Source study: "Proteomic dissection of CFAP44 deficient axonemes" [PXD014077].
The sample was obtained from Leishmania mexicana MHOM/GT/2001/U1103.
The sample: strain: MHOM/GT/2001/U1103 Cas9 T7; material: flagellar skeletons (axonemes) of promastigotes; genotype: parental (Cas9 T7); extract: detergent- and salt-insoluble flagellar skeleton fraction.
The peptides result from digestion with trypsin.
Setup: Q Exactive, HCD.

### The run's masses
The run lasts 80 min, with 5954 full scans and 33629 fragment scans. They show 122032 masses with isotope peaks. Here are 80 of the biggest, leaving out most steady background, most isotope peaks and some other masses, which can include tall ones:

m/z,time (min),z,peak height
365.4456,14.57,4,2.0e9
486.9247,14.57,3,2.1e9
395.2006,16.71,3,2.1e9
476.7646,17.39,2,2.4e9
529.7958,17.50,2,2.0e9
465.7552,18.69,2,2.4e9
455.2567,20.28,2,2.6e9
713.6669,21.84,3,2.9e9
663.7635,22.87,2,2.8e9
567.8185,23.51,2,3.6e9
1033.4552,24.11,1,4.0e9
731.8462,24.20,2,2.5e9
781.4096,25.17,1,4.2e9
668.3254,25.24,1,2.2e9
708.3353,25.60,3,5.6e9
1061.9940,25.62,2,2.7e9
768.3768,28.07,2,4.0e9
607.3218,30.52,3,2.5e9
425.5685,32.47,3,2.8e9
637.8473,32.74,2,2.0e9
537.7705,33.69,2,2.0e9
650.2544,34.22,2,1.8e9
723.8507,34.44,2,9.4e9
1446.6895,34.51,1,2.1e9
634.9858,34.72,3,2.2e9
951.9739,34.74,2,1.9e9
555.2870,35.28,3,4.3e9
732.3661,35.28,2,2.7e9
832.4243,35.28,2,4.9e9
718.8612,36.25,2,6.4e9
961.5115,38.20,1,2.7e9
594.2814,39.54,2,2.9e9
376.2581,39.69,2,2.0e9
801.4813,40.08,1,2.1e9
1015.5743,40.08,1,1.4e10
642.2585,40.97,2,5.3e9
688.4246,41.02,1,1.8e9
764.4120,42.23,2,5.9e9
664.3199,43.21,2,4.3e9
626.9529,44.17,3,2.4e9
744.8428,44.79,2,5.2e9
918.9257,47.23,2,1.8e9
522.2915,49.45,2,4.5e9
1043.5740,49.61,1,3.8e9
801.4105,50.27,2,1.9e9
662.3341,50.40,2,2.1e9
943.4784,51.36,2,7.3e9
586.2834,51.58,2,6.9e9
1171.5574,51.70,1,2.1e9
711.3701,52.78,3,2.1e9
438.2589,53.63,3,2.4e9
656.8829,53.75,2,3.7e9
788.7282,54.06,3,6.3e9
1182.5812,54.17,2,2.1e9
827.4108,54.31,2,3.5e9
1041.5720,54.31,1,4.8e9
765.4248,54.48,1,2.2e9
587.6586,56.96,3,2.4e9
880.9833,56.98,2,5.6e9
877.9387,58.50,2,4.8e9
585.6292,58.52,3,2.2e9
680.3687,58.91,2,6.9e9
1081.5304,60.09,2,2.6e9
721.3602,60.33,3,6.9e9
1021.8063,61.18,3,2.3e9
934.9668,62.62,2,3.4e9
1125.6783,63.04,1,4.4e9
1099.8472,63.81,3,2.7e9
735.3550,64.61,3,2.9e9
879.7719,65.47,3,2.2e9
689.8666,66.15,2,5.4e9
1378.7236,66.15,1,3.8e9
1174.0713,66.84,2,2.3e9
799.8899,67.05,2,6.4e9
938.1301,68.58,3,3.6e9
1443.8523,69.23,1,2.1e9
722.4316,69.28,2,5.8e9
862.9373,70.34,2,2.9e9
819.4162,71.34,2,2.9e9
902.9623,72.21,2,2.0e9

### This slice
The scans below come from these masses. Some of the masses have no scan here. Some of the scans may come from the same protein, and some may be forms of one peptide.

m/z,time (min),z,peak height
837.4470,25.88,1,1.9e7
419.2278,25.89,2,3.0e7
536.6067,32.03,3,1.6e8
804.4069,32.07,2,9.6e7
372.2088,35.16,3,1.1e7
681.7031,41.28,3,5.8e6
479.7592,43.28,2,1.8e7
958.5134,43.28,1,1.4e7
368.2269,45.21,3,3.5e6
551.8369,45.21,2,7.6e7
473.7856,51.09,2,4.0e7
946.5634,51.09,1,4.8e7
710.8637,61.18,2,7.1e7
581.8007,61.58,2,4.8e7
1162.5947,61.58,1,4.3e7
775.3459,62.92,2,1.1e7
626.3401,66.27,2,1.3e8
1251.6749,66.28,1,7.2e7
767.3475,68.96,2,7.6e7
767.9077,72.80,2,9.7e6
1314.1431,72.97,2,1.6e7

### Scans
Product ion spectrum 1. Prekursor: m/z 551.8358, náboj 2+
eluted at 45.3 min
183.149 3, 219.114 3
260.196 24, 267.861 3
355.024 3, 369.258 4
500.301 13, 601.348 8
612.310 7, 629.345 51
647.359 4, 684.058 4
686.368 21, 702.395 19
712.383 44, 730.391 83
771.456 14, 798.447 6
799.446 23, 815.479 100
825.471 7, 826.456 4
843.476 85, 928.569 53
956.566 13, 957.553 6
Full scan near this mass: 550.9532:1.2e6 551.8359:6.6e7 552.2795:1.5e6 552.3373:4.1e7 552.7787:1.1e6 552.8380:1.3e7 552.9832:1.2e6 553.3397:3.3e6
ID: RLVMETLIK (very strong)
Protein: Phosphodiesterase (LMXM_15_1481, E9AQE5)
Identified fragments:
- a7, 815.479
- b7, 843.476
- b6, 730.391
- a8, 928.569
- b5, 629.345
- b6-18, 712.383
- y2, 260.196
- a6, 702.395
- b4, 500.301
- b8, 956.566
- a5, 601.348
- b7-18, 825.471
- b5-17, 612.310
- b7-17, 826.456
- b3, 369.258

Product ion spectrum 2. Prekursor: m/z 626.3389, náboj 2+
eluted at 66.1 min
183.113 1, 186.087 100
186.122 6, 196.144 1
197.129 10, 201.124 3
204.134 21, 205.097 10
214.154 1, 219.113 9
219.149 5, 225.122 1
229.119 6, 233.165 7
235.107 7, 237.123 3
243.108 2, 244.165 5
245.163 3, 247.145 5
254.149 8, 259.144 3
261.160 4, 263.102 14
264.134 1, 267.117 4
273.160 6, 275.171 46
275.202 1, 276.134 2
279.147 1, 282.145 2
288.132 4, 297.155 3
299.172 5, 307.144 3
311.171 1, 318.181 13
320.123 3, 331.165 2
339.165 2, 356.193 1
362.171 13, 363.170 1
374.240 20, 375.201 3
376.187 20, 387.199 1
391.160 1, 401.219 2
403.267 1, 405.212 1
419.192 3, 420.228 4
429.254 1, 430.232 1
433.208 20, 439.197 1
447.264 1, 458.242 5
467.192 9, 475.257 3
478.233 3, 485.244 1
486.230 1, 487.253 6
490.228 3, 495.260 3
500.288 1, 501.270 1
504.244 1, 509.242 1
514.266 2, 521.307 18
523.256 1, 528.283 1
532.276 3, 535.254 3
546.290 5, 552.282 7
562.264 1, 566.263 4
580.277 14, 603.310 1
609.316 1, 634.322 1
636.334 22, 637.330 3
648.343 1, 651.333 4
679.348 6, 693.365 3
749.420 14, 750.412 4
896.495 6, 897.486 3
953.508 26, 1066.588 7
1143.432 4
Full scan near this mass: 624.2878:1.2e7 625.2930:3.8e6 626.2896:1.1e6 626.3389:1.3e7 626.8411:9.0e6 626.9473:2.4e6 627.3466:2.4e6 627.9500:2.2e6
ID: GQIGFIDFVAGK (very strong)
Protein: Phosphodiesterase (LMXM_15_1481, E9AQE5)
Identified fragments:
- b2, 186.087
- y3, 275.171
- y9, 953.508
- y6, 636.334
- y2, 204.134
- y4, 374.240
- internal FID, 376.187
- internal GFID, 433.208
- y5, 521.307
- y7, 749.420
- internal DF, 263.102
- internal IGF, 318.181
- internal DFV, 362.171
- internal GF, 205.097
- internal DF-28, 235.107
- y10, 1066.588
- internal FI-28, 233.165
- y8, 896.495
- internal ID, 229.119
- y2-18, 186.122
- internal FV-28, 219.149
- internal FV, 247.145
- b3, 299.172
- internal FI, 261.160
- internal IDFV, 475.257
- internal ID-28, 201.124
- internal FVAG, 375.201
- b4-17, 339.165
- b3-17, 282.145
- internal FIDF, 523.256
- b4, 356.193
- b5-17, 486.230

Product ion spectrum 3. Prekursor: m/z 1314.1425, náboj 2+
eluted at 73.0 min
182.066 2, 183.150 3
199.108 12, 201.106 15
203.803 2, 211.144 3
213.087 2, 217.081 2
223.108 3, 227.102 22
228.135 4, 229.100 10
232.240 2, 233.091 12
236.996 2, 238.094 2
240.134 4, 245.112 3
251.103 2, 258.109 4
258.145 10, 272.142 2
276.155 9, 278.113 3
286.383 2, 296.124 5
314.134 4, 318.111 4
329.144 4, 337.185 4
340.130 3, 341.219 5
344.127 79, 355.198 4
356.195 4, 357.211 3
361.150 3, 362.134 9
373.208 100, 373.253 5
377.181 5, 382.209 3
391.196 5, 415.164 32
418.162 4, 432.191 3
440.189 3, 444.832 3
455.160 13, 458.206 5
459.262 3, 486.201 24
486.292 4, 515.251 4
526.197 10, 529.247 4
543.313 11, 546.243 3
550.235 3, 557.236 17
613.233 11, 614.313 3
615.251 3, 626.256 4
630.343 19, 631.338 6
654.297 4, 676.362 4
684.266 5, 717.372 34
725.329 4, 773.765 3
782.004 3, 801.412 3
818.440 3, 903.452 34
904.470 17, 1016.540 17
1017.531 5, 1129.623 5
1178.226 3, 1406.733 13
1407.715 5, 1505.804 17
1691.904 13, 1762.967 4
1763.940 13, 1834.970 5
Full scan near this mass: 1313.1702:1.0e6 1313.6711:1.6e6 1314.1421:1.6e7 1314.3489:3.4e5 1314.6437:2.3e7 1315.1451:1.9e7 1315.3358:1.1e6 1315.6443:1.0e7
ID: YSEPMDAAASVVYNLLWSSGLPEK (very strong)
Protein: Phosphodiesterase (LMXM_15_1481, E9AQE5)
Identified fragments:
- y3, 373.208
- internal PMD, 344.127
- y7, 717.372
- y8, 903.452
- internal PMDA, 415.164
- internal PMDAA, 486.201
- internal EP, 227.102
- y6, 630.343
- y9, 1016.540
- internal PMDAAA, 557.236
- y13, 1505.804
- internal PM-28, 201.106
- y15, 1691.904
- y12, 1406.733
- b2-18, 233.091
- internal EP-28, 199.108
- y5, 543.313
- y2-18, 258.145
- internal PM, 229.100
- y2, 276.155
- b3-18, 362.134
- internal NLL, 341.219
- internal VYN, 377.181
- internal YNL, 391.196
- internal SEP-18, 296.124
- y10, 1129.623
- y4, 486.292
- internal DAA, 258.109
- y3-18, 355.198
- internal MDA, 318.111
- internal SEP, 314.134
- internal NL, 228.135
- internal DAAA, 329.144
- internal YN, 278.113
- internal WSS, 361.150
- internal ASVV, 357.211
- internal LP-28, 183.150
- a2, 223.108
- internal LP, 211.144
- internal SE, 217.081
- b2, 251.103

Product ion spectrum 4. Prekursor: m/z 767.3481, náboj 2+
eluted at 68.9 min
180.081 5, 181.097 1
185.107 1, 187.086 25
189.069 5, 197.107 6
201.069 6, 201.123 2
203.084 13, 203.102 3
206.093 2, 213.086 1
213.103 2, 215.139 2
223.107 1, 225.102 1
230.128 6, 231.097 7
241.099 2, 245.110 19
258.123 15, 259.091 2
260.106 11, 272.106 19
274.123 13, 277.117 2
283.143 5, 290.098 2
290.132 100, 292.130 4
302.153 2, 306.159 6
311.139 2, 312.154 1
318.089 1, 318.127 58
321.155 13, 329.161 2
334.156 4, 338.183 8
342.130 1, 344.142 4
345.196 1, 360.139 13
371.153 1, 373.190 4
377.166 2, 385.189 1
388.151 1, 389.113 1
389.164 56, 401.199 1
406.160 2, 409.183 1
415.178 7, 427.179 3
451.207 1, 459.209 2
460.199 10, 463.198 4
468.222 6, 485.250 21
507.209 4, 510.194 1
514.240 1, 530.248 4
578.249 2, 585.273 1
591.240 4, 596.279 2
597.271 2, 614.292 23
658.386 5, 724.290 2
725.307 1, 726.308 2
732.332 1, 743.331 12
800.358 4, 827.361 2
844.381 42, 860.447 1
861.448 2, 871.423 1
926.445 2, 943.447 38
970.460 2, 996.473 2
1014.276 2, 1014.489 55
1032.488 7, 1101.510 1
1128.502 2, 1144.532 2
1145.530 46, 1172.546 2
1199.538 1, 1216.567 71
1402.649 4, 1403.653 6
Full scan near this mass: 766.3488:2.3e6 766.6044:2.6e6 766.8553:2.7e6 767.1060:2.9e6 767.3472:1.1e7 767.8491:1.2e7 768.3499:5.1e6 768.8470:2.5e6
ID: MWAMAVTEEFYR (very strong)
Protein: Phosphodiesterase (LMXM_15_1481, E9AQE5)
Identified fragments:
- a2, 290.132
- y10, 1216.567
- b2, 318.127
- b3, 389.164
- y8, 1014.489
- y9, 1145.530
- y6, 844.381
- y7, 943.447
- y4, 614.292
- y3, 485.250
- internal WA, 258.123
- internal AMA, 274.123
- internal TEE, 360.139
- internal AM, 203.084
- y2-17, 321.155
- y5, 743.331
- internal WAMA, 460.199
- y2, 338.183
- internal TE, 231.097
- y11 isotope, 1403.653
- y3-17, 468.222
- internal WA-28, 230.128
- internal FY-28, 283.143
- y11, 1402.649
- internal TEEF, 507.209
- b5, 591.240
- internal AMAV, 373.190
- internal TE-28, 203.102
- internal VT, 201.123
- internal MAV, 302.153
- y8-18, 996.473
- internal VTEE, 459.209
- y4-17, 597.271
- internal FY, 311.139
- internal EE, 259.091
- y9-17, 1128.502
- y6-17, 827.361
- y5-17, 726.308
- internal EEF, 406.160
- y4-18, 596.279
- internal EF, 277.117
- internal TEE-18, 342.130
- y10-17, 1199.538
- internal EEF-18, 388.151
- internal TE-18, 213.086
- b3-18, 371.153

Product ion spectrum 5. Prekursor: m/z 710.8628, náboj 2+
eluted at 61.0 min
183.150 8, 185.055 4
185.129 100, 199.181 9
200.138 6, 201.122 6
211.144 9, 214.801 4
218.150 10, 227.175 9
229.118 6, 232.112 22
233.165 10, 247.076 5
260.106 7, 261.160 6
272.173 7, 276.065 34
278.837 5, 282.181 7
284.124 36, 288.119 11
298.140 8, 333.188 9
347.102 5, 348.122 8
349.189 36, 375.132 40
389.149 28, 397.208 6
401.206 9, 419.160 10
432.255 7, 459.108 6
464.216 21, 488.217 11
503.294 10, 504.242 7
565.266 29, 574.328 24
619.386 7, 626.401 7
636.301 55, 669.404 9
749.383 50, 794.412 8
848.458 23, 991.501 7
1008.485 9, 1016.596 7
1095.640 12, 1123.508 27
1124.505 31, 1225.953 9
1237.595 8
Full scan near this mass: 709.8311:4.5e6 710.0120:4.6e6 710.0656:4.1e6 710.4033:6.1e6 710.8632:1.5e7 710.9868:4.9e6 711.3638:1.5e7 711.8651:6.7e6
ID: ALIDC[Carbamidomethyl]VLATDMAK (very strong)
Protein: Phosphodiesterase (LMXM_15_1481, E9AQE5)
Identified fragments:
- b2, 185.129
- y6, 636.301
- y7, 749.383
- internal DC[Carbamidomethyl]V, 375.132
- y3, 349.189
- internal DC[Carbamidomethyl], 276.065
- y10 isotope, 1124.505
- y5, 565.266
- internal IDC[Carbamidomethyl], 389.149
- y10, 1123.508
- y8, 848.458
- internal C[Carbamidomethyl]V-28, 232.112
- y4, 464.216
- internal ATD, 288.119
- internal IDC[Carbamidomethyl]V, 488.217
- internal ATDM, 419.160
- y2, 218.150
- internal LI-28, 199.181
- internal LI, 227.175
- y9, 1008.485
- internal LATD, 401.206
- internal TDM, 348.122
- internal C[Carbamidomethyl]V, 260.106
- y2-17, 201.122
- internal ID, 229.118
- y2-18, 200.138
- internal DM, 247.076

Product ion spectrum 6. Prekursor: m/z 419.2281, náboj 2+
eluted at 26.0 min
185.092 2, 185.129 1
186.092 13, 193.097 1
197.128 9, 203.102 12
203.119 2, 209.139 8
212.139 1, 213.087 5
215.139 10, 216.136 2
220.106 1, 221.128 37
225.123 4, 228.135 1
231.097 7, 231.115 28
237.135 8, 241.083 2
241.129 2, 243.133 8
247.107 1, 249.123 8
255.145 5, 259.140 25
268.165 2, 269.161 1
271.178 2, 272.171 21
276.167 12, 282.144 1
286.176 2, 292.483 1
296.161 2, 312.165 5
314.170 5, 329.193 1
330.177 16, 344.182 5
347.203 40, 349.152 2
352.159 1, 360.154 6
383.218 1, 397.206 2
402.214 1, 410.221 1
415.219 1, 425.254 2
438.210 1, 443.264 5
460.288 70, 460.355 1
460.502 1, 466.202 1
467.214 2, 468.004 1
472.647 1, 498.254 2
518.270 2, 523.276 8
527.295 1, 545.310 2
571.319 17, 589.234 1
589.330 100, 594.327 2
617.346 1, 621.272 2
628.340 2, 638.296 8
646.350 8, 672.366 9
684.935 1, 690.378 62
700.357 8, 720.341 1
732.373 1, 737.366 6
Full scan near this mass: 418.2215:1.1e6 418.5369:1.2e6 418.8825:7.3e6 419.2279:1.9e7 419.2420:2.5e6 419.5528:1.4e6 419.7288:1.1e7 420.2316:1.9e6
ID: FTELATR (very strong)
Protein: Phosphodiesterase (LMXM_15_1481, E9AQE5)
Identified fragments:
- y5, 589.330
- y4, 460.288
- y6, 690.378
- y3, 347.203
- a2, 221.128
- b2-18, 231.115
- y2-17, 259.140
- y5-18, 571.319
- y3-17, 330.177
- internal TE-28, 203.102
- y2, 276.167
- internal EL-28, 215.139
- y6-18, 672.366
- b2, 249.123
- internal EL, 243.133
- internal TE, 231.097
- b3-18, 360.154
- internal TEL, 344.182
- internal TE-18, 213.087
- y4-17, 443.264
- internal ELA, 314.170
- internal EL-18, 225.123
- internal LAT-18, 268.165
- internal LAT, 286.176
- internal ELA-18, 296.161
- internal LA, 185.129
- y3-18, 329.193
- precursor-18^2+, 410.221
- internal TELA, 415.219

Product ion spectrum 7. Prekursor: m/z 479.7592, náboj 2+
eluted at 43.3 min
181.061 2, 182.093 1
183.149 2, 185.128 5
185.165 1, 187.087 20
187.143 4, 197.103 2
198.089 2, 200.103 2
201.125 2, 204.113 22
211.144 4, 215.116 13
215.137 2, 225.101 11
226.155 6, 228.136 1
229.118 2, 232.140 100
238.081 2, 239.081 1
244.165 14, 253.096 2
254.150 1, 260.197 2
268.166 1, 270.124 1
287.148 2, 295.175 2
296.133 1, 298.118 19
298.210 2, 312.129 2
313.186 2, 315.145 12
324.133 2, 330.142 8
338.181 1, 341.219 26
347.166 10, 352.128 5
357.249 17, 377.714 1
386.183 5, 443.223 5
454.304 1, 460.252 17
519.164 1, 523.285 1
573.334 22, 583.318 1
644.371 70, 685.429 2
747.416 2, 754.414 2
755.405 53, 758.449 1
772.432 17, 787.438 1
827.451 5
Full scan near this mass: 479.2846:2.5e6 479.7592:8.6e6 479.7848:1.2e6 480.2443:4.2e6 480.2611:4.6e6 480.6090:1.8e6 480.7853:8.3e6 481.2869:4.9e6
ID: WQAILDGR (very strong)
Protein: Phosphodiesterase (LMXM_15_1481, E9AQE5)
Identified fragments:
- y2, 232.140
- y6, 644.371
- y7-17, 755.405
- y5, 573.334
- b2-17, 298.118
- y7, 772.432
- y4, 460.252
- y2-17, 215.116
- b2, 315.145
- y3, 347.166
- y3-17, 330.142
- y4-17, 443.223
- internal AI, 185.128
- b3, 386.183
- internal QAI, 313.186
- y7-18, 754.414
- internal QA, 200.103
- internal LD, 229.118
- internal AIL, 298.210
- internal LD-28, 201.125
- a2, 287.148
- y7-18^2+, 377.714

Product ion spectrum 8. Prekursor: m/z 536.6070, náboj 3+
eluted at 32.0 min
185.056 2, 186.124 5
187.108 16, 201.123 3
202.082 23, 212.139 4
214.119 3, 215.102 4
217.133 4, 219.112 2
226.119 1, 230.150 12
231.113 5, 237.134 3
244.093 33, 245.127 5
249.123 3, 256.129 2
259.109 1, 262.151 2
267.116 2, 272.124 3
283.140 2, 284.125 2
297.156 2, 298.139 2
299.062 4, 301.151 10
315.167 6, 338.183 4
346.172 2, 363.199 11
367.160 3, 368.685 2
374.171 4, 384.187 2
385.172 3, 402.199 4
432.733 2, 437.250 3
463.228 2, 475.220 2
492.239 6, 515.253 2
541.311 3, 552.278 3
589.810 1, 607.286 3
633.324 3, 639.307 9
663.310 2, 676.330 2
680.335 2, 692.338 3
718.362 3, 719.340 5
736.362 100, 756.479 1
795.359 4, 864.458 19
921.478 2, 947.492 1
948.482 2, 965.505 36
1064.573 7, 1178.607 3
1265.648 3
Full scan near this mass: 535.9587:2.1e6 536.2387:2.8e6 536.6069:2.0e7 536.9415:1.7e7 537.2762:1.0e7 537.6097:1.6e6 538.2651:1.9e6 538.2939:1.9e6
ID: AGDVSNVTKPFETSR (very strong)
Protein: Phosphodiesterase (LMXM_15_1481, E9AQE5)
Identified fragments:
- y6, 736.362
- y8, 965.505
- b3, 244.093
- internal SN, 202.082
- y7, 864.458
- internal VS, 187.108
- internal TK, 230.150
- y3, 363.199
- internal VSN, 301.151
- y5, 639.307
- y9, 1064.573
- internal NVT, 315.167
- y4, 492.239
- y2-17, 245.127
- internal NV-28, 186.124
- y6-17, 719.340
- internal SNVT, 402.199
- internal DV, 215.102
- internal TK-18, 212.139
- internal PFE, 374.171
- y10, 1178.607
- y11, 1265.648
- y11^2+, 633.324
- internal NV, 214.119
- internal VT, 201.123
- internal GDV, 272.124
- internal VSN-18, 283.140
- y6^2+, 368.685
- y3-17, 346.172
- y7^2+, 432.733
- y8-17, 948.482
- internal NVT-18, 297.156
- y2, 262.151
- internal PFET, 475.220
- y8-18, 947.492
- y10^2+, 589.810

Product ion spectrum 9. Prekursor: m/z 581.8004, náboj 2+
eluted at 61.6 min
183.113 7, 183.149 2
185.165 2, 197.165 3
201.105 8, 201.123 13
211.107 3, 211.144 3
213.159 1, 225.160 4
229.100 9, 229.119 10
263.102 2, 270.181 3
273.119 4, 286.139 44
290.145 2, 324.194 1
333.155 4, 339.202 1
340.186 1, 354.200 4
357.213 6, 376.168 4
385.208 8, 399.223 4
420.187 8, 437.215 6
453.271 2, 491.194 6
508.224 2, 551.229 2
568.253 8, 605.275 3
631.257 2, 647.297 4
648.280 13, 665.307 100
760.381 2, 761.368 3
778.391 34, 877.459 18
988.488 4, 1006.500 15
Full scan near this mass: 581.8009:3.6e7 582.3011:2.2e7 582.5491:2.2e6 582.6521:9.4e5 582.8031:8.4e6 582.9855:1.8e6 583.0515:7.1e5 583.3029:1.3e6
ID: GVEVLPMFDR (very strong)
Protein: Phosphodiesterase (LMXM_15_1481, E9AQE5)
Identified fragments:
- y5, 665.307
- b3, 286.139
- y6, 778.391
- y7, 877.459
- y8, 1006.500
- internal VE-28, 201.123
- y5-17, 648.280
- internal VE, 229.119
- internal PM, 229.100
- y3-17, 420.187
- internal PM-28, 201.105
- b4, 385.208
- y4, 568.253
- y3, 437.215
- a4, 357.213
- internal PMFD, 491.194
- y5^2+, 333.155
- y2-17, 273.119
- internal PMF, 376.168
- y5-18, 647.297
- b9, 988.488
- y6-17, 761.368
- internal VE-18, 211.107
- internal LP, 211.144
- internal LP-28, 183.149
- internal FD, 263.102
- internal VL-28, 185.165
- y2, 290.145
- y4-17, 551.229
- y6-18, 760.381
- internal VL, 213.159

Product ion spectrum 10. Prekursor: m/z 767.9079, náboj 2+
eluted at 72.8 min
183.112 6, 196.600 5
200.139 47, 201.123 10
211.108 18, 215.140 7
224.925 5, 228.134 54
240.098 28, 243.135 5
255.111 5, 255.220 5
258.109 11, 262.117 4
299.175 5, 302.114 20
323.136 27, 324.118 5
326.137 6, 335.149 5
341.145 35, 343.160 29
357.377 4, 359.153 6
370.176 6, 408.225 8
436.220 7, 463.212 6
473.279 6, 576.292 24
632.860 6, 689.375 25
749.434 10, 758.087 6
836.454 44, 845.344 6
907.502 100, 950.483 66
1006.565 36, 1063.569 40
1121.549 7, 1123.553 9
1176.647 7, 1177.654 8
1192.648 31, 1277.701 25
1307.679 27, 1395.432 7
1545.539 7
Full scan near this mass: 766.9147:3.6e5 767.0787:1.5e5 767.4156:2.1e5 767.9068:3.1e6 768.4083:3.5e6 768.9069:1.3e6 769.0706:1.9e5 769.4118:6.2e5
ID: EQTLLNFILQC[Carbamidomethyl]R (very strong)
Protein: Phosphodiesterase (LMXM_15_1481, E9AQE5)
Identified fragments:
- y7, 950.483
- y6, 836.454
- y8, 1063.569
- b3-18, 341.145
- b2-18, 240.098
- y10, 1277.701
- y5, 689.375
- y4, 576.292
- b2, 258.109
- y9 isotope, 1177.654
- y9, 1176.647
- b3, 359.153
- y3, 463.212
- y2, 335.149

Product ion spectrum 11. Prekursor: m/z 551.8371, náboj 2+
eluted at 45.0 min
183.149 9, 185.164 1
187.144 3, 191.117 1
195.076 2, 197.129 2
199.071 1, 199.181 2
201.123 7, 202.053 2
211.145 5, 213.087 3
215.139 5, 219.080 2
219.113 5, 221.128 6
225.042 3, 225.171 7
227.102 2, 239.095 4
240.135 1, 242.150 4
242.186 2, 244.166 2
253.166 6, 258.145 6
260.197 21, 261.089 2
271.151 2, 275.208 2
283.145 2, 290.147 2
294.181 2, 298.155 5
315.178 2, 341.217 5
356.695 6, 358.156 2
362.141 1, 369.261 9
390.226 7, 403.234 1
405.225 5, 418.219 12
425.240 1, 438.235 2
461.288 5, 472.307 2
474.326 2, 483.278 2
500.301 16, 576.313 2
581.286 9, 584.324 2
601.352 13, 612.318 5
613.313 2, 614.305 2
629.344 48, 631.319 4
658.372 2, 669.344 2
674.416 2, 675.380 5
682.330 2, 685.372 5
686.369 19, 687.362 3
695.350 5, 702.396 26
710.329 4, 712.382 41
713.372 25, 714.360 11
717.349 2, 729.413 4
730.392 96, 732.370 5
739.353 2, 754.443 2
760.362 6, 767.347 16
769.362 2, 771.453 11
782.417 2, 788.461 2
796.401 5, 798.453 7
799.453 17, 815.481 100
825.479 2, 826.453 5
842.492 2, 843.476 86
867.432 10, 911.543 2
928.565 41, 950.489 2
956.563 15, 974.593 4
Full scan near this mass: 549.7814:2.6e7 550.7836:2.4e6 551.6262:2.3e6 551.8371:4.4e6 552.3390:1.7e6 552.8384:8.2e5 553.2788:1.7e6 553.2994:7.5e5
The same precursor as scan 1 and at about the same time. The peaks in common include that scan's b3, b4, b5, b6, b7, b8 and y2.
ID: RLVMETLIK (very strong)
Protein: Phosphodiesterase (LMXM_15_1481, E9AQE5)
Identified fragments:
- a7, 815.481
- b6, 730.392
- b7, 843.476
- b5, 629.344
- b6-18, 712.382
- a8, 928.565
- a6, 702.396
- b6-17, 713.372
- y2, 260.197
- b4, 500.301
- b8, 956.563
- a5, 601.352
- b3, 369.261
- b6-18^2+, 356.695
- b2-17, 253.166
- internal TL, 215.139
- b5-17, 612.318
- b7-17, 826.453
- internal TL-28, 187.144
- b5^2+, 315.178
- y2-18, 242.186
- internal TL-18, 197.129
- a4, 472.307
- b4-17, 483.278
- y4, 474.326
- internal ME, 261.089
- internal MET, 362.141

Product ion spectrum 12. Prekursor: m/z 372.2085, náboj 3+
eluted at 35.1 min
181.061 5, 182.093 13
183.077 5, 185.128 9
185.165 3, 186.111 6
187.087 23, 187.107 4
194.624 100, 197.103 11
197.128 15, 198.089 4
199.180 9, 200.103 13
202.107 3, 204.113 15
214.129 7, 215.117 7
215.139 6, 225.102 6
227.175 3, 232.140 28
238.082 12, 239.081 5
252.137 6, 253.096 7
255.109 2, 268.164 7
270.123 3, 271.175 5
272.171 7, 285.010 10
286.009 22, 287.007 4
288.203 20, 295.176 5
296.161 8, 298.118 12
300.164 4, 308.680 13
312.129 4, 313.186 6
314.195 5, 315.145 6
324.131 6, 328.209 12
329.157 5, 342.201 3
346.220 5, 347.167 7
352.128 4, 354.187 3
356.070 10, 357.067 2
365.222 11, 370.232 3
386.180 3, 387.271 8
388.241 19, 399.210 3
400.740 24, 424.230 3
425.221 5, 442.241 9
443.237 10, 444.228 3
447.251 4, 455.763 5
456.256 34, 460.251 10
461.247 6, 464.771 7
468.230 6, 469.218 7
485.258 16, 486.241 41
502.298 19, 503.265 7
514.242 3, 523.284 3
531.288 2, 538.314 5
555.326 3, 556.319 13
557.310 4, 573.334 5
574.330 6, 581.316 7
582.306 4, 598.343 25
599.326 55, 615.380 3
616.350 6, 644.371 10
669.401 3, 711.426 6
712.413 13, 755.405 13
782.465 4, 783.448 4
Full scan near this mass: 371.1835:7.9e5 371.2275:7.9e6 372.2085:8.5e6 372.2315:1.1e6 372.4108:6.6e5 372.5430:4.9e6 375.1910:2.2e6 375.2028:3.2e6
Relative to scan 7, the neutral mass is about 156.10 Da heavier. The peaks in common include that scan's b2 and b3. Shifted by that mass: scan 7's y2 to 388.241 (y3 here), y3 to 503.265 (y4 here), y4 to 616.350 (y5 here).
ID: WQAILDGRR (very strong)
Protein: Phosphodiesterase (LMXM_15_1481, E9AQE5)
Identified fragments:
- y3^2+, 194.624
- y5-17, 599.326
- y4-17, 486.241
- y8-17^2+, 456.256
- y5-18, 598.343
- y7^2+, 400.740
- y3, 388.241
- y4-18, 485.258
- y6-17, 712.413
- internal QA, 200.103
- y5^2+, 308.680
- b2-17, 298.118
- y6^2+, 365.222
- internal AI, 185.128
- internal LDGR, 442.241
- internal IL-28, 199.180
- y4, 503.265
- y8^2+, 464.771
- internal GR, 214.129
- y6-18, 711.426
- b2, 315.145
- y4^2+, 252.137
- internal QAI, 313.186
- y5, 616.350
- y3-17^2+, 186.111
- internal DGR, 329.157
- y8-18^2+, 455.763
- y2-17, 314.195
- y7-18, 782.465
- y5-17^2+, 300.164
- y7-17, 783.448
- internal IL, 227.175
- b3, 386.180
- y3-18, 370.232
- internal ILD, 342.201

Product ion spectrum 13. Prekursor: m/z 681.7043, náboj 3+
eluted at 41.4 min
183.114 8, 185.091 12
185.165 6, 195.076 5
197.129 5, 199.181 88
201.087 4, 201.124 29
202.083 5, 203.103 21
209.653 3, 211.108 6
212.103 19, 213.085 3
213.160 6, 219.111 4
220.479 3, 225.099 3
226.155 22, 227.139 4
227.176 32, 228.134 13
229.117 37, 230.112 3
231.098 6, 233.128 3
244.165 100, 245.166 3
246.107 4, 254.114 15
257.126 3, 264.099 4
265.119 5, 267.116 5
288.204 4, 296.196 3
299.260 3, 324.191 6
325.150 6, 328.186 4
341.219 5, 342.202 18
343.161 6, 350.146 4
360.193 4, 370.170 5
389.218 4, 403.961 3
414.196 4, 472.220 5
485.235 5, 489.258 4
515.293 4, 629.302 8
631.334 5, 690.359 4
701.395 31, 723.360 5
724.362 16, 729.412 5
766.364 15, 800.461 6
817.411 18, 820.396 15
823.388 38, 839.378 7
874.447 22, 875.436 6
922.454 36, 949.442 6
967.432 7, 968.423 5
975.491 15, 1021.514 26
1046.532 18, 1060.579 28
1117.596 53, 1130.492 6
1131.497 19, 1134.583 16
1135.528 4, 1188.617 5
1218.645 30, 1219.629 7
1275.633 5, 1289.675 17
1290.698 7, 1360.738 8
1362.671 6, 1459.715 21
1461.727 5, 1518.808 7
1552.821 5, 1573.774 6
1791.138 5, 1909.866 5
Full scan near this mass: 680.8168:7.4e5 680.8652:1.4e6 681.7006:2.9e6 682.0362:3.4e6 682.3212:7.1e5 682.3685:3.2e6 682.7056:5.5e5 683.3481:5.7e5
ID: LINPSSAAATGPYVSVRDPK (very strong)
Protein: Kinetoplastid kinetochore protein 6 (LMXM_12_0080, E9ANT5)
Identified fragments:
- y2, 244.165
- a2, 199.181
- y10, 1117.596
- b2, 227.176
- y6, 701.395
- y11, 1218.645
- y9, 1060.579
- y2-18, 226.155
- internal SAA-18, 212.103
- y12, 1289.675
- y13, 1360.738
- y15, 1518.808
- b3-17, 324.191
- y7, 800.461
- internal PSSA, 343.161
- internal PSSAAA, 485.235
- b3, 341.219
- internal PSSAA, 414.196
- y4, 515.293
- internal PYV, 360.193
- internal SSA, 246.107
- y2-17, 227.139
- internal SAA, 230.112
Likely co-fragmented peptide: TEYEDAYQWR (2+, m/z 680.79): b2 231.098, y3 489.258, y5 723.360, y7 967.432, y8 1130.492

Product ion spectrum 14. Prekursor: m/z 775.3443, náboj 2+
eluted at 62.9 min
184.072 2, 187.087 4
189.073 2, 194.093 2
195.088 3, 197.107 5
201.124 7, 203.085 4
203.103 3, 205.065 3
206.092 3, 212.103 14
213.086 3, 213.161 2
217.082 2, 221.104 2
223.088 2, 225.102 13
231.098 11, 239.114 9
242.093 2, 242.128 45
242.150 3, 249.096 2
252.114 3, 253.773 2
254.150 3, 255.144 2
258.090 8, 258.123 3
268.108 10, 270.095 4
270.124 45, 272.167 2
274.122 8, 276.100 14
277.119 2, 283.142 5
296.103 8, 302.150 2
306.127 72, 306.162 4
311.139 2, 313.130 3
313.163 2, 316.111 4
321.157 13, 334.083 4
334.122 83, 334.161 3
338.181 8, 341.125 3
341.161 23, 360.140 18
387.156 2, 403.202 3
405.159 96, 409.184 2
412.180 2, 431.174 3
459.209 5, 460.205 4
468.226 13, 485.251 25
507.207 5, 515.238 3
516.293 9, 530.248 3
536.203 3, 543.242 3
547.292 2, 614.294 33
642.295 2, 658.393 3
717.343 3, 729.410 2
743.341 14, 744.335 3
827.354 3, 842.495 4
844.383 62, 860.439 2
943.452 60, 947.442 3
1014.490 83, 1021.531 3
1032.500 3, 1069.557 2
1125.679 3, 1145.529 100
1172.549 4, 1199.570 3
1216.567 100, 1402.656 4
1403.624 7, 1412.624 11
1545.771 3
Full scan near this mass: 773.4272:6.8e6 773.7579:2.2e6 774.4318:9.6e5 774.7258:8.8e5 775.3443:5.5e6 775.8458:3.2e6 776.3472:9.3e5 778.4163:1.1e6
Against scan 4, this peptide measures about 15.99 Da heavier. Shared peaks include that scan's y4, y5, y6, y7, y8, y9, y10 and y11. Shifted by that mass: scan 4's b2 to 334.122, b3 to 405.159.
ID: M[Oxidation]WAMAVTEEFYR (very strong)
Protein: Phosphodiesterase (LMXM_15_1481, E9AQE5)
Identified fragments:
- y9, 1145.529
- y10, 1216.567
- b3, 405.159
- b2, 334.122
- y8, 1014.490
- a2, 306.127
- y6, 844.383
- y7, 943.452
- b2-64, 270.124
- y4, 614.294
- y3, 485.251
- b3-64, 341.161
- internal TEE, 360.140
- y5, 743.341
- y2-17, 321.157
- y3-17, 468.226
- internal TE, 231.098
- y2, 338.181
- internal AMA, 274.122
- internal VT, 201.124
- internal TEEF, 507.207
- internal VTEE, 459.209
- internal FY-28, 283.142
- b2-18, 316.111
- internal AM, 203.085
- internal WAMA, 460.205
- y11, 1402.656
- b4, 536.203
- internal WA, 258.123
- internal TE-18, 213.086
- b5-64, 543.242
- y6-17, 827.354
- internal MAVT, 403.202
- internal TE-28, 203.103
- internal EF, 277.119
- internal FY, 311.139

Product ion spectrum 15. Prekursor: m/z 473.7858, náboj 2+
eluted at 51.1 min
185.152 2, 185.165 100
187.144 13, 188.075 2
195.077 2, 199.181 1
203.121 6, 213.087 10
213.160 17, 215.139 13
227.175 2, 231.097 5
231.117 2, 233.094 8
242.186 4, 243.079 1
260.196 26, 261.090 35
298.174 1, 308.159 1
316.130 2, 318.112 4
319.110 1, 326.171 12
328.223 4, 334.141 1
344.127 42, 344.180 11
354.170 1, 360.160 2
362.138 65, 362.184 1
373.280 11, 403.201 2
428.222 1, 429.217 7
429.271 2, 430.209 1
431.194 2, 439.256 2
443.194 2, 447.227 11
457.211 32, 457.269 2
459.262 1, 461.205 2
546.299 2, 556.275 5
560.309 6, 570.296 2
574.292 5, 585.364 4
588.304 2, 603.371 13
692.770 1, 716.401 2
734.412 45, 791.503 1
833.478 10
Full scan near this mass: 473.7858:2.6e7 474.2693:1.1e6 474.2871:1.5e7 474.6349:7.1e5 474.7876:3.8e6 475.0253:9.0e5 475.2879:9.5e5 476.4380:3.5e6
Relative to scan 1, the neutral mass is about 156.10 Da lighter. Shared peaks include scan 1's y2. Shifted by that mass: scan 1's b3 to 213.160 (b2 here), b6 to 574.292 (b5 here).
ID: LVMETLIK (very strong)
Protein: Phosphodiesterase (LMXM_15_1481, E9AQE5)
Identified fragments:
- a2, 185.165
- internal MET, 362.138
- y6, 734.412
- internal MET-18, 344.127
- internal ME, 261.090
- y2, 260.196
- b2, 213.160
- y5, 603.371
- internal TL, 215.139
- internal TL-28, 187.144
- internal ETL-18, 326.171
- y3, 373.280
- internal ETL, 344.180
- y7, 833.478
- internal ET-18, 213.087
- internal ME-28, 233.094
- internal VM-28, 203.121
- b5, 574.292
- b5-18, 556.275
- internal ET, 231.097
- y5-18, 585.364
- y2-18, 242.186
- internal TLI, 328.223
- internal VMET, 461.205
- internal LI, 227.175
- a5, 546.299
- internal VME, 360.160
- internal VM, 231.117
- y6-18, 716.401
- internal LI-28, 199.181
- internal ME-18, 243.079

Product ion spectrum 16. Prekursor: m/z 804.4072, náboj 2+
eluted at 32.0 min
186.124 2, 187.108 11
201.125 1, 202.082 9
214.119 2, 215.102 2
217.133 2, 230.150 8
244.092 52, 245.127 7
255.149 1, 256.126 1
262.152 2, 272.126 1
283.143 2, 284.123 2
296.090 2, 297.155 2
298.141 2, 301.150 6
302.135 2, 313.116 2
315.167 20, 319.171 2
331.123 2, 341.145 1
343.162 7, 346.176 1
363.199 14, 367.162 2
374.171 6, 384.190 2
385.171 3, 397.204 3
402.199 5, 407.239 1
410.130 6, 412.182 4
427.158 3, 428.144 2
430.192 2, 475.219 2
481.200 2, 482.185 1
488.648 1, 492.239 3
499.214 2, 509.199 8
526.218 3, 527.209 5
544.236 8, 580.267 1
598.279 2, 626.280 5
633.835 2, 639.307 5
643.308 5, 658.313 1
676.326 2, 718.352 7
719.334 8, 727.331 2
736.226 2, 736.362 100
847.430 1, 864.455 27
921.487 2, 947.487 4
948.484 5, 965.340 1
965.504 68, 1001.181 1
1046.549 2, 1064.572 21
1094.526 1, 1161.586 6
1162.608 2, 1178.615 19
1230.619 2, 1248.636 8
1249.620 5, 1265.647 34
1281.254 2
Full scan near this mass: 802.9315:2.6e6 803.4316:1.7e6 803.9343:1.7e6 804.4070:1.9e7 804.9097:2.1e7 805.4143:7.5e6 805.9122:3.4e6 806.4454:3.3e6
The same neutral mass as scan 8, in a different charge state and at about the same time. Recurring here: that scan's y4, y5, y6, y7, y8, y9, y10 and y11.
ID: AGDVSNVTKPFETSR (very strong)
Protein: Phosphodiesterase (LMXM_15_1481, E9AQE5)
Identified fragments:
- y6, 736.362
- y8, 965.504
- b3, 244.092
- y11, 1265.647
- y7, 864.455
- y9, 1064.572
- a4, 315.167
- y10, 1178.615
- y3, 363.199
- internal VS, 187.108
- internal SN, 202.082
- internal TK, 230.150
- y6-17, 719.334
- b6, 544.236
- b4, 343.162
- y6-18, 718.352
- y2-17, 245.127
- internal VSN, 301.150
- y10-17, 1161.586
- internal PFE, 374.171
- y8-17, 948.484
- b7-17, 626.280
- b6-17, 527.209
- a5, 402.199
- b7, 643.308
- y5, 639.307
- b5-18, 412.182
- y8-18, 947.487
- y4, 492.239
- y4-17, 475.219
- b5, 430.192
- internal DVS, 302.135
- y2, 262.152
- internal NV-28, 186.124
- internal NV, 214.119
- internal DV, 215.102
- b8-17, 727.331
- internal DVS-18, 284.123
- y7-17, 847.430
- internal GDV, 272.126
- internal VT, 201.125

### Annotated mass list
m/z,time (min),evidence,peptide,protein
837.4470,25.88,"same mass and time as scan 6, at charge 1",FTELATR,Phosphodiesterase (E9AQE5)
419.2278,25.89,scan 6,FTELATR,Phosphodiesterase (E9AQE5)
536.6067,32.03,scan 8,AGDVSNVTKPFETSR,Phosphodiesterase (E9AQE5)
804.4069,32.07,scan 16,AGDVSNVTKPFETSR,Phosphodiesterase (E9AQE5)
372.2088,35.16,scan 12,WQAILDGRR,Phosphodiesterase (E9AQE5)
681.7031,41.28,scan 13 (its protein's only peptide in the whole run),LINPSSAAATGPYVSVRDPK,Kinetoplastid kinetochore protein 6 (E9ANT5) (rests on one peptide)
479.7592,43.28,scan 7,WQAILDGR,Phosphodiesterase (E9AQE5)
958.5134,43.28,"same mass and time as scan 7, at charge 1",WQAILDGR,Phosphodiesterase (E9AQE5)
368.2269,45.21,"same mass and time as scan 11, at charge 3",RLVMETLIK,Phosphodiesterase (E9AQE5)
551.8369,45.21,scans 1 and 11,RLVMETLIK,Phosphodiesterase (E9AQE5)
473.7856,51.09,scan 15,LVMETLIK,Phosphodiesterase (E9AQE5)
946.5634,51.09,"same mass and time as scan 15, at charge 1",LVMETLIK,Phosphodiesterase (E9AQE5)
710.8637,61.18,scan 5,ALIDC[Carbamidomethyl]VLATDMAK,Phosphodiesterase (E9AQE5)
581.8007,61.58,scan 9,GVEVLPMFDR,Phosphodiesterase (E9AQE5)
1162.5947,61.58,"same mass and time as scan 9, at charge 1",GVEVLPMFDR,Phosphodiesterase (E9AQE5)
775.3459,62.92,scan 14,M[Oxidation]WAMAVTEEFYR,Phosphodiesterase (E9AQE5)
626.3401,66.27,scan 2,GQIGFIDFVAGK,Phosphodiesterase (E9AQE5)
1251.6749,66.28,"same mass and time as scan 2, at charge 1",GQIGFIDFVAGK,Phosphodiesterase (E9AQE5)
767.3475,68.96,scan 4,MWAMAVTEEFYR,Phosphodiesterase (E9AQE5)
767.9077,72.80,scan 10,EQTLLNFILQC[Carbamidomethyl]R,Phosphodiesterase (E9AQE5)
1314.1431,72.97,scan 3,YSEPMDAAASVVYNLLWSSGLPEK,Phosphodiesterase (E9AQE5)

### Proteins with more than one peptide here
- Scans 1, 2, 3, 4, 5, 6, 7, 8, 9, 10, 11, 12, 14, 15 and 16: 12 peptides of Phosphodiesterase (LMXM_15_1481, E9AQE5). These scans cover residues 633-656, 661-672, 787-799, 807-813, 824-859, 868-877, 886-897 and 924-932 of its 940 residues.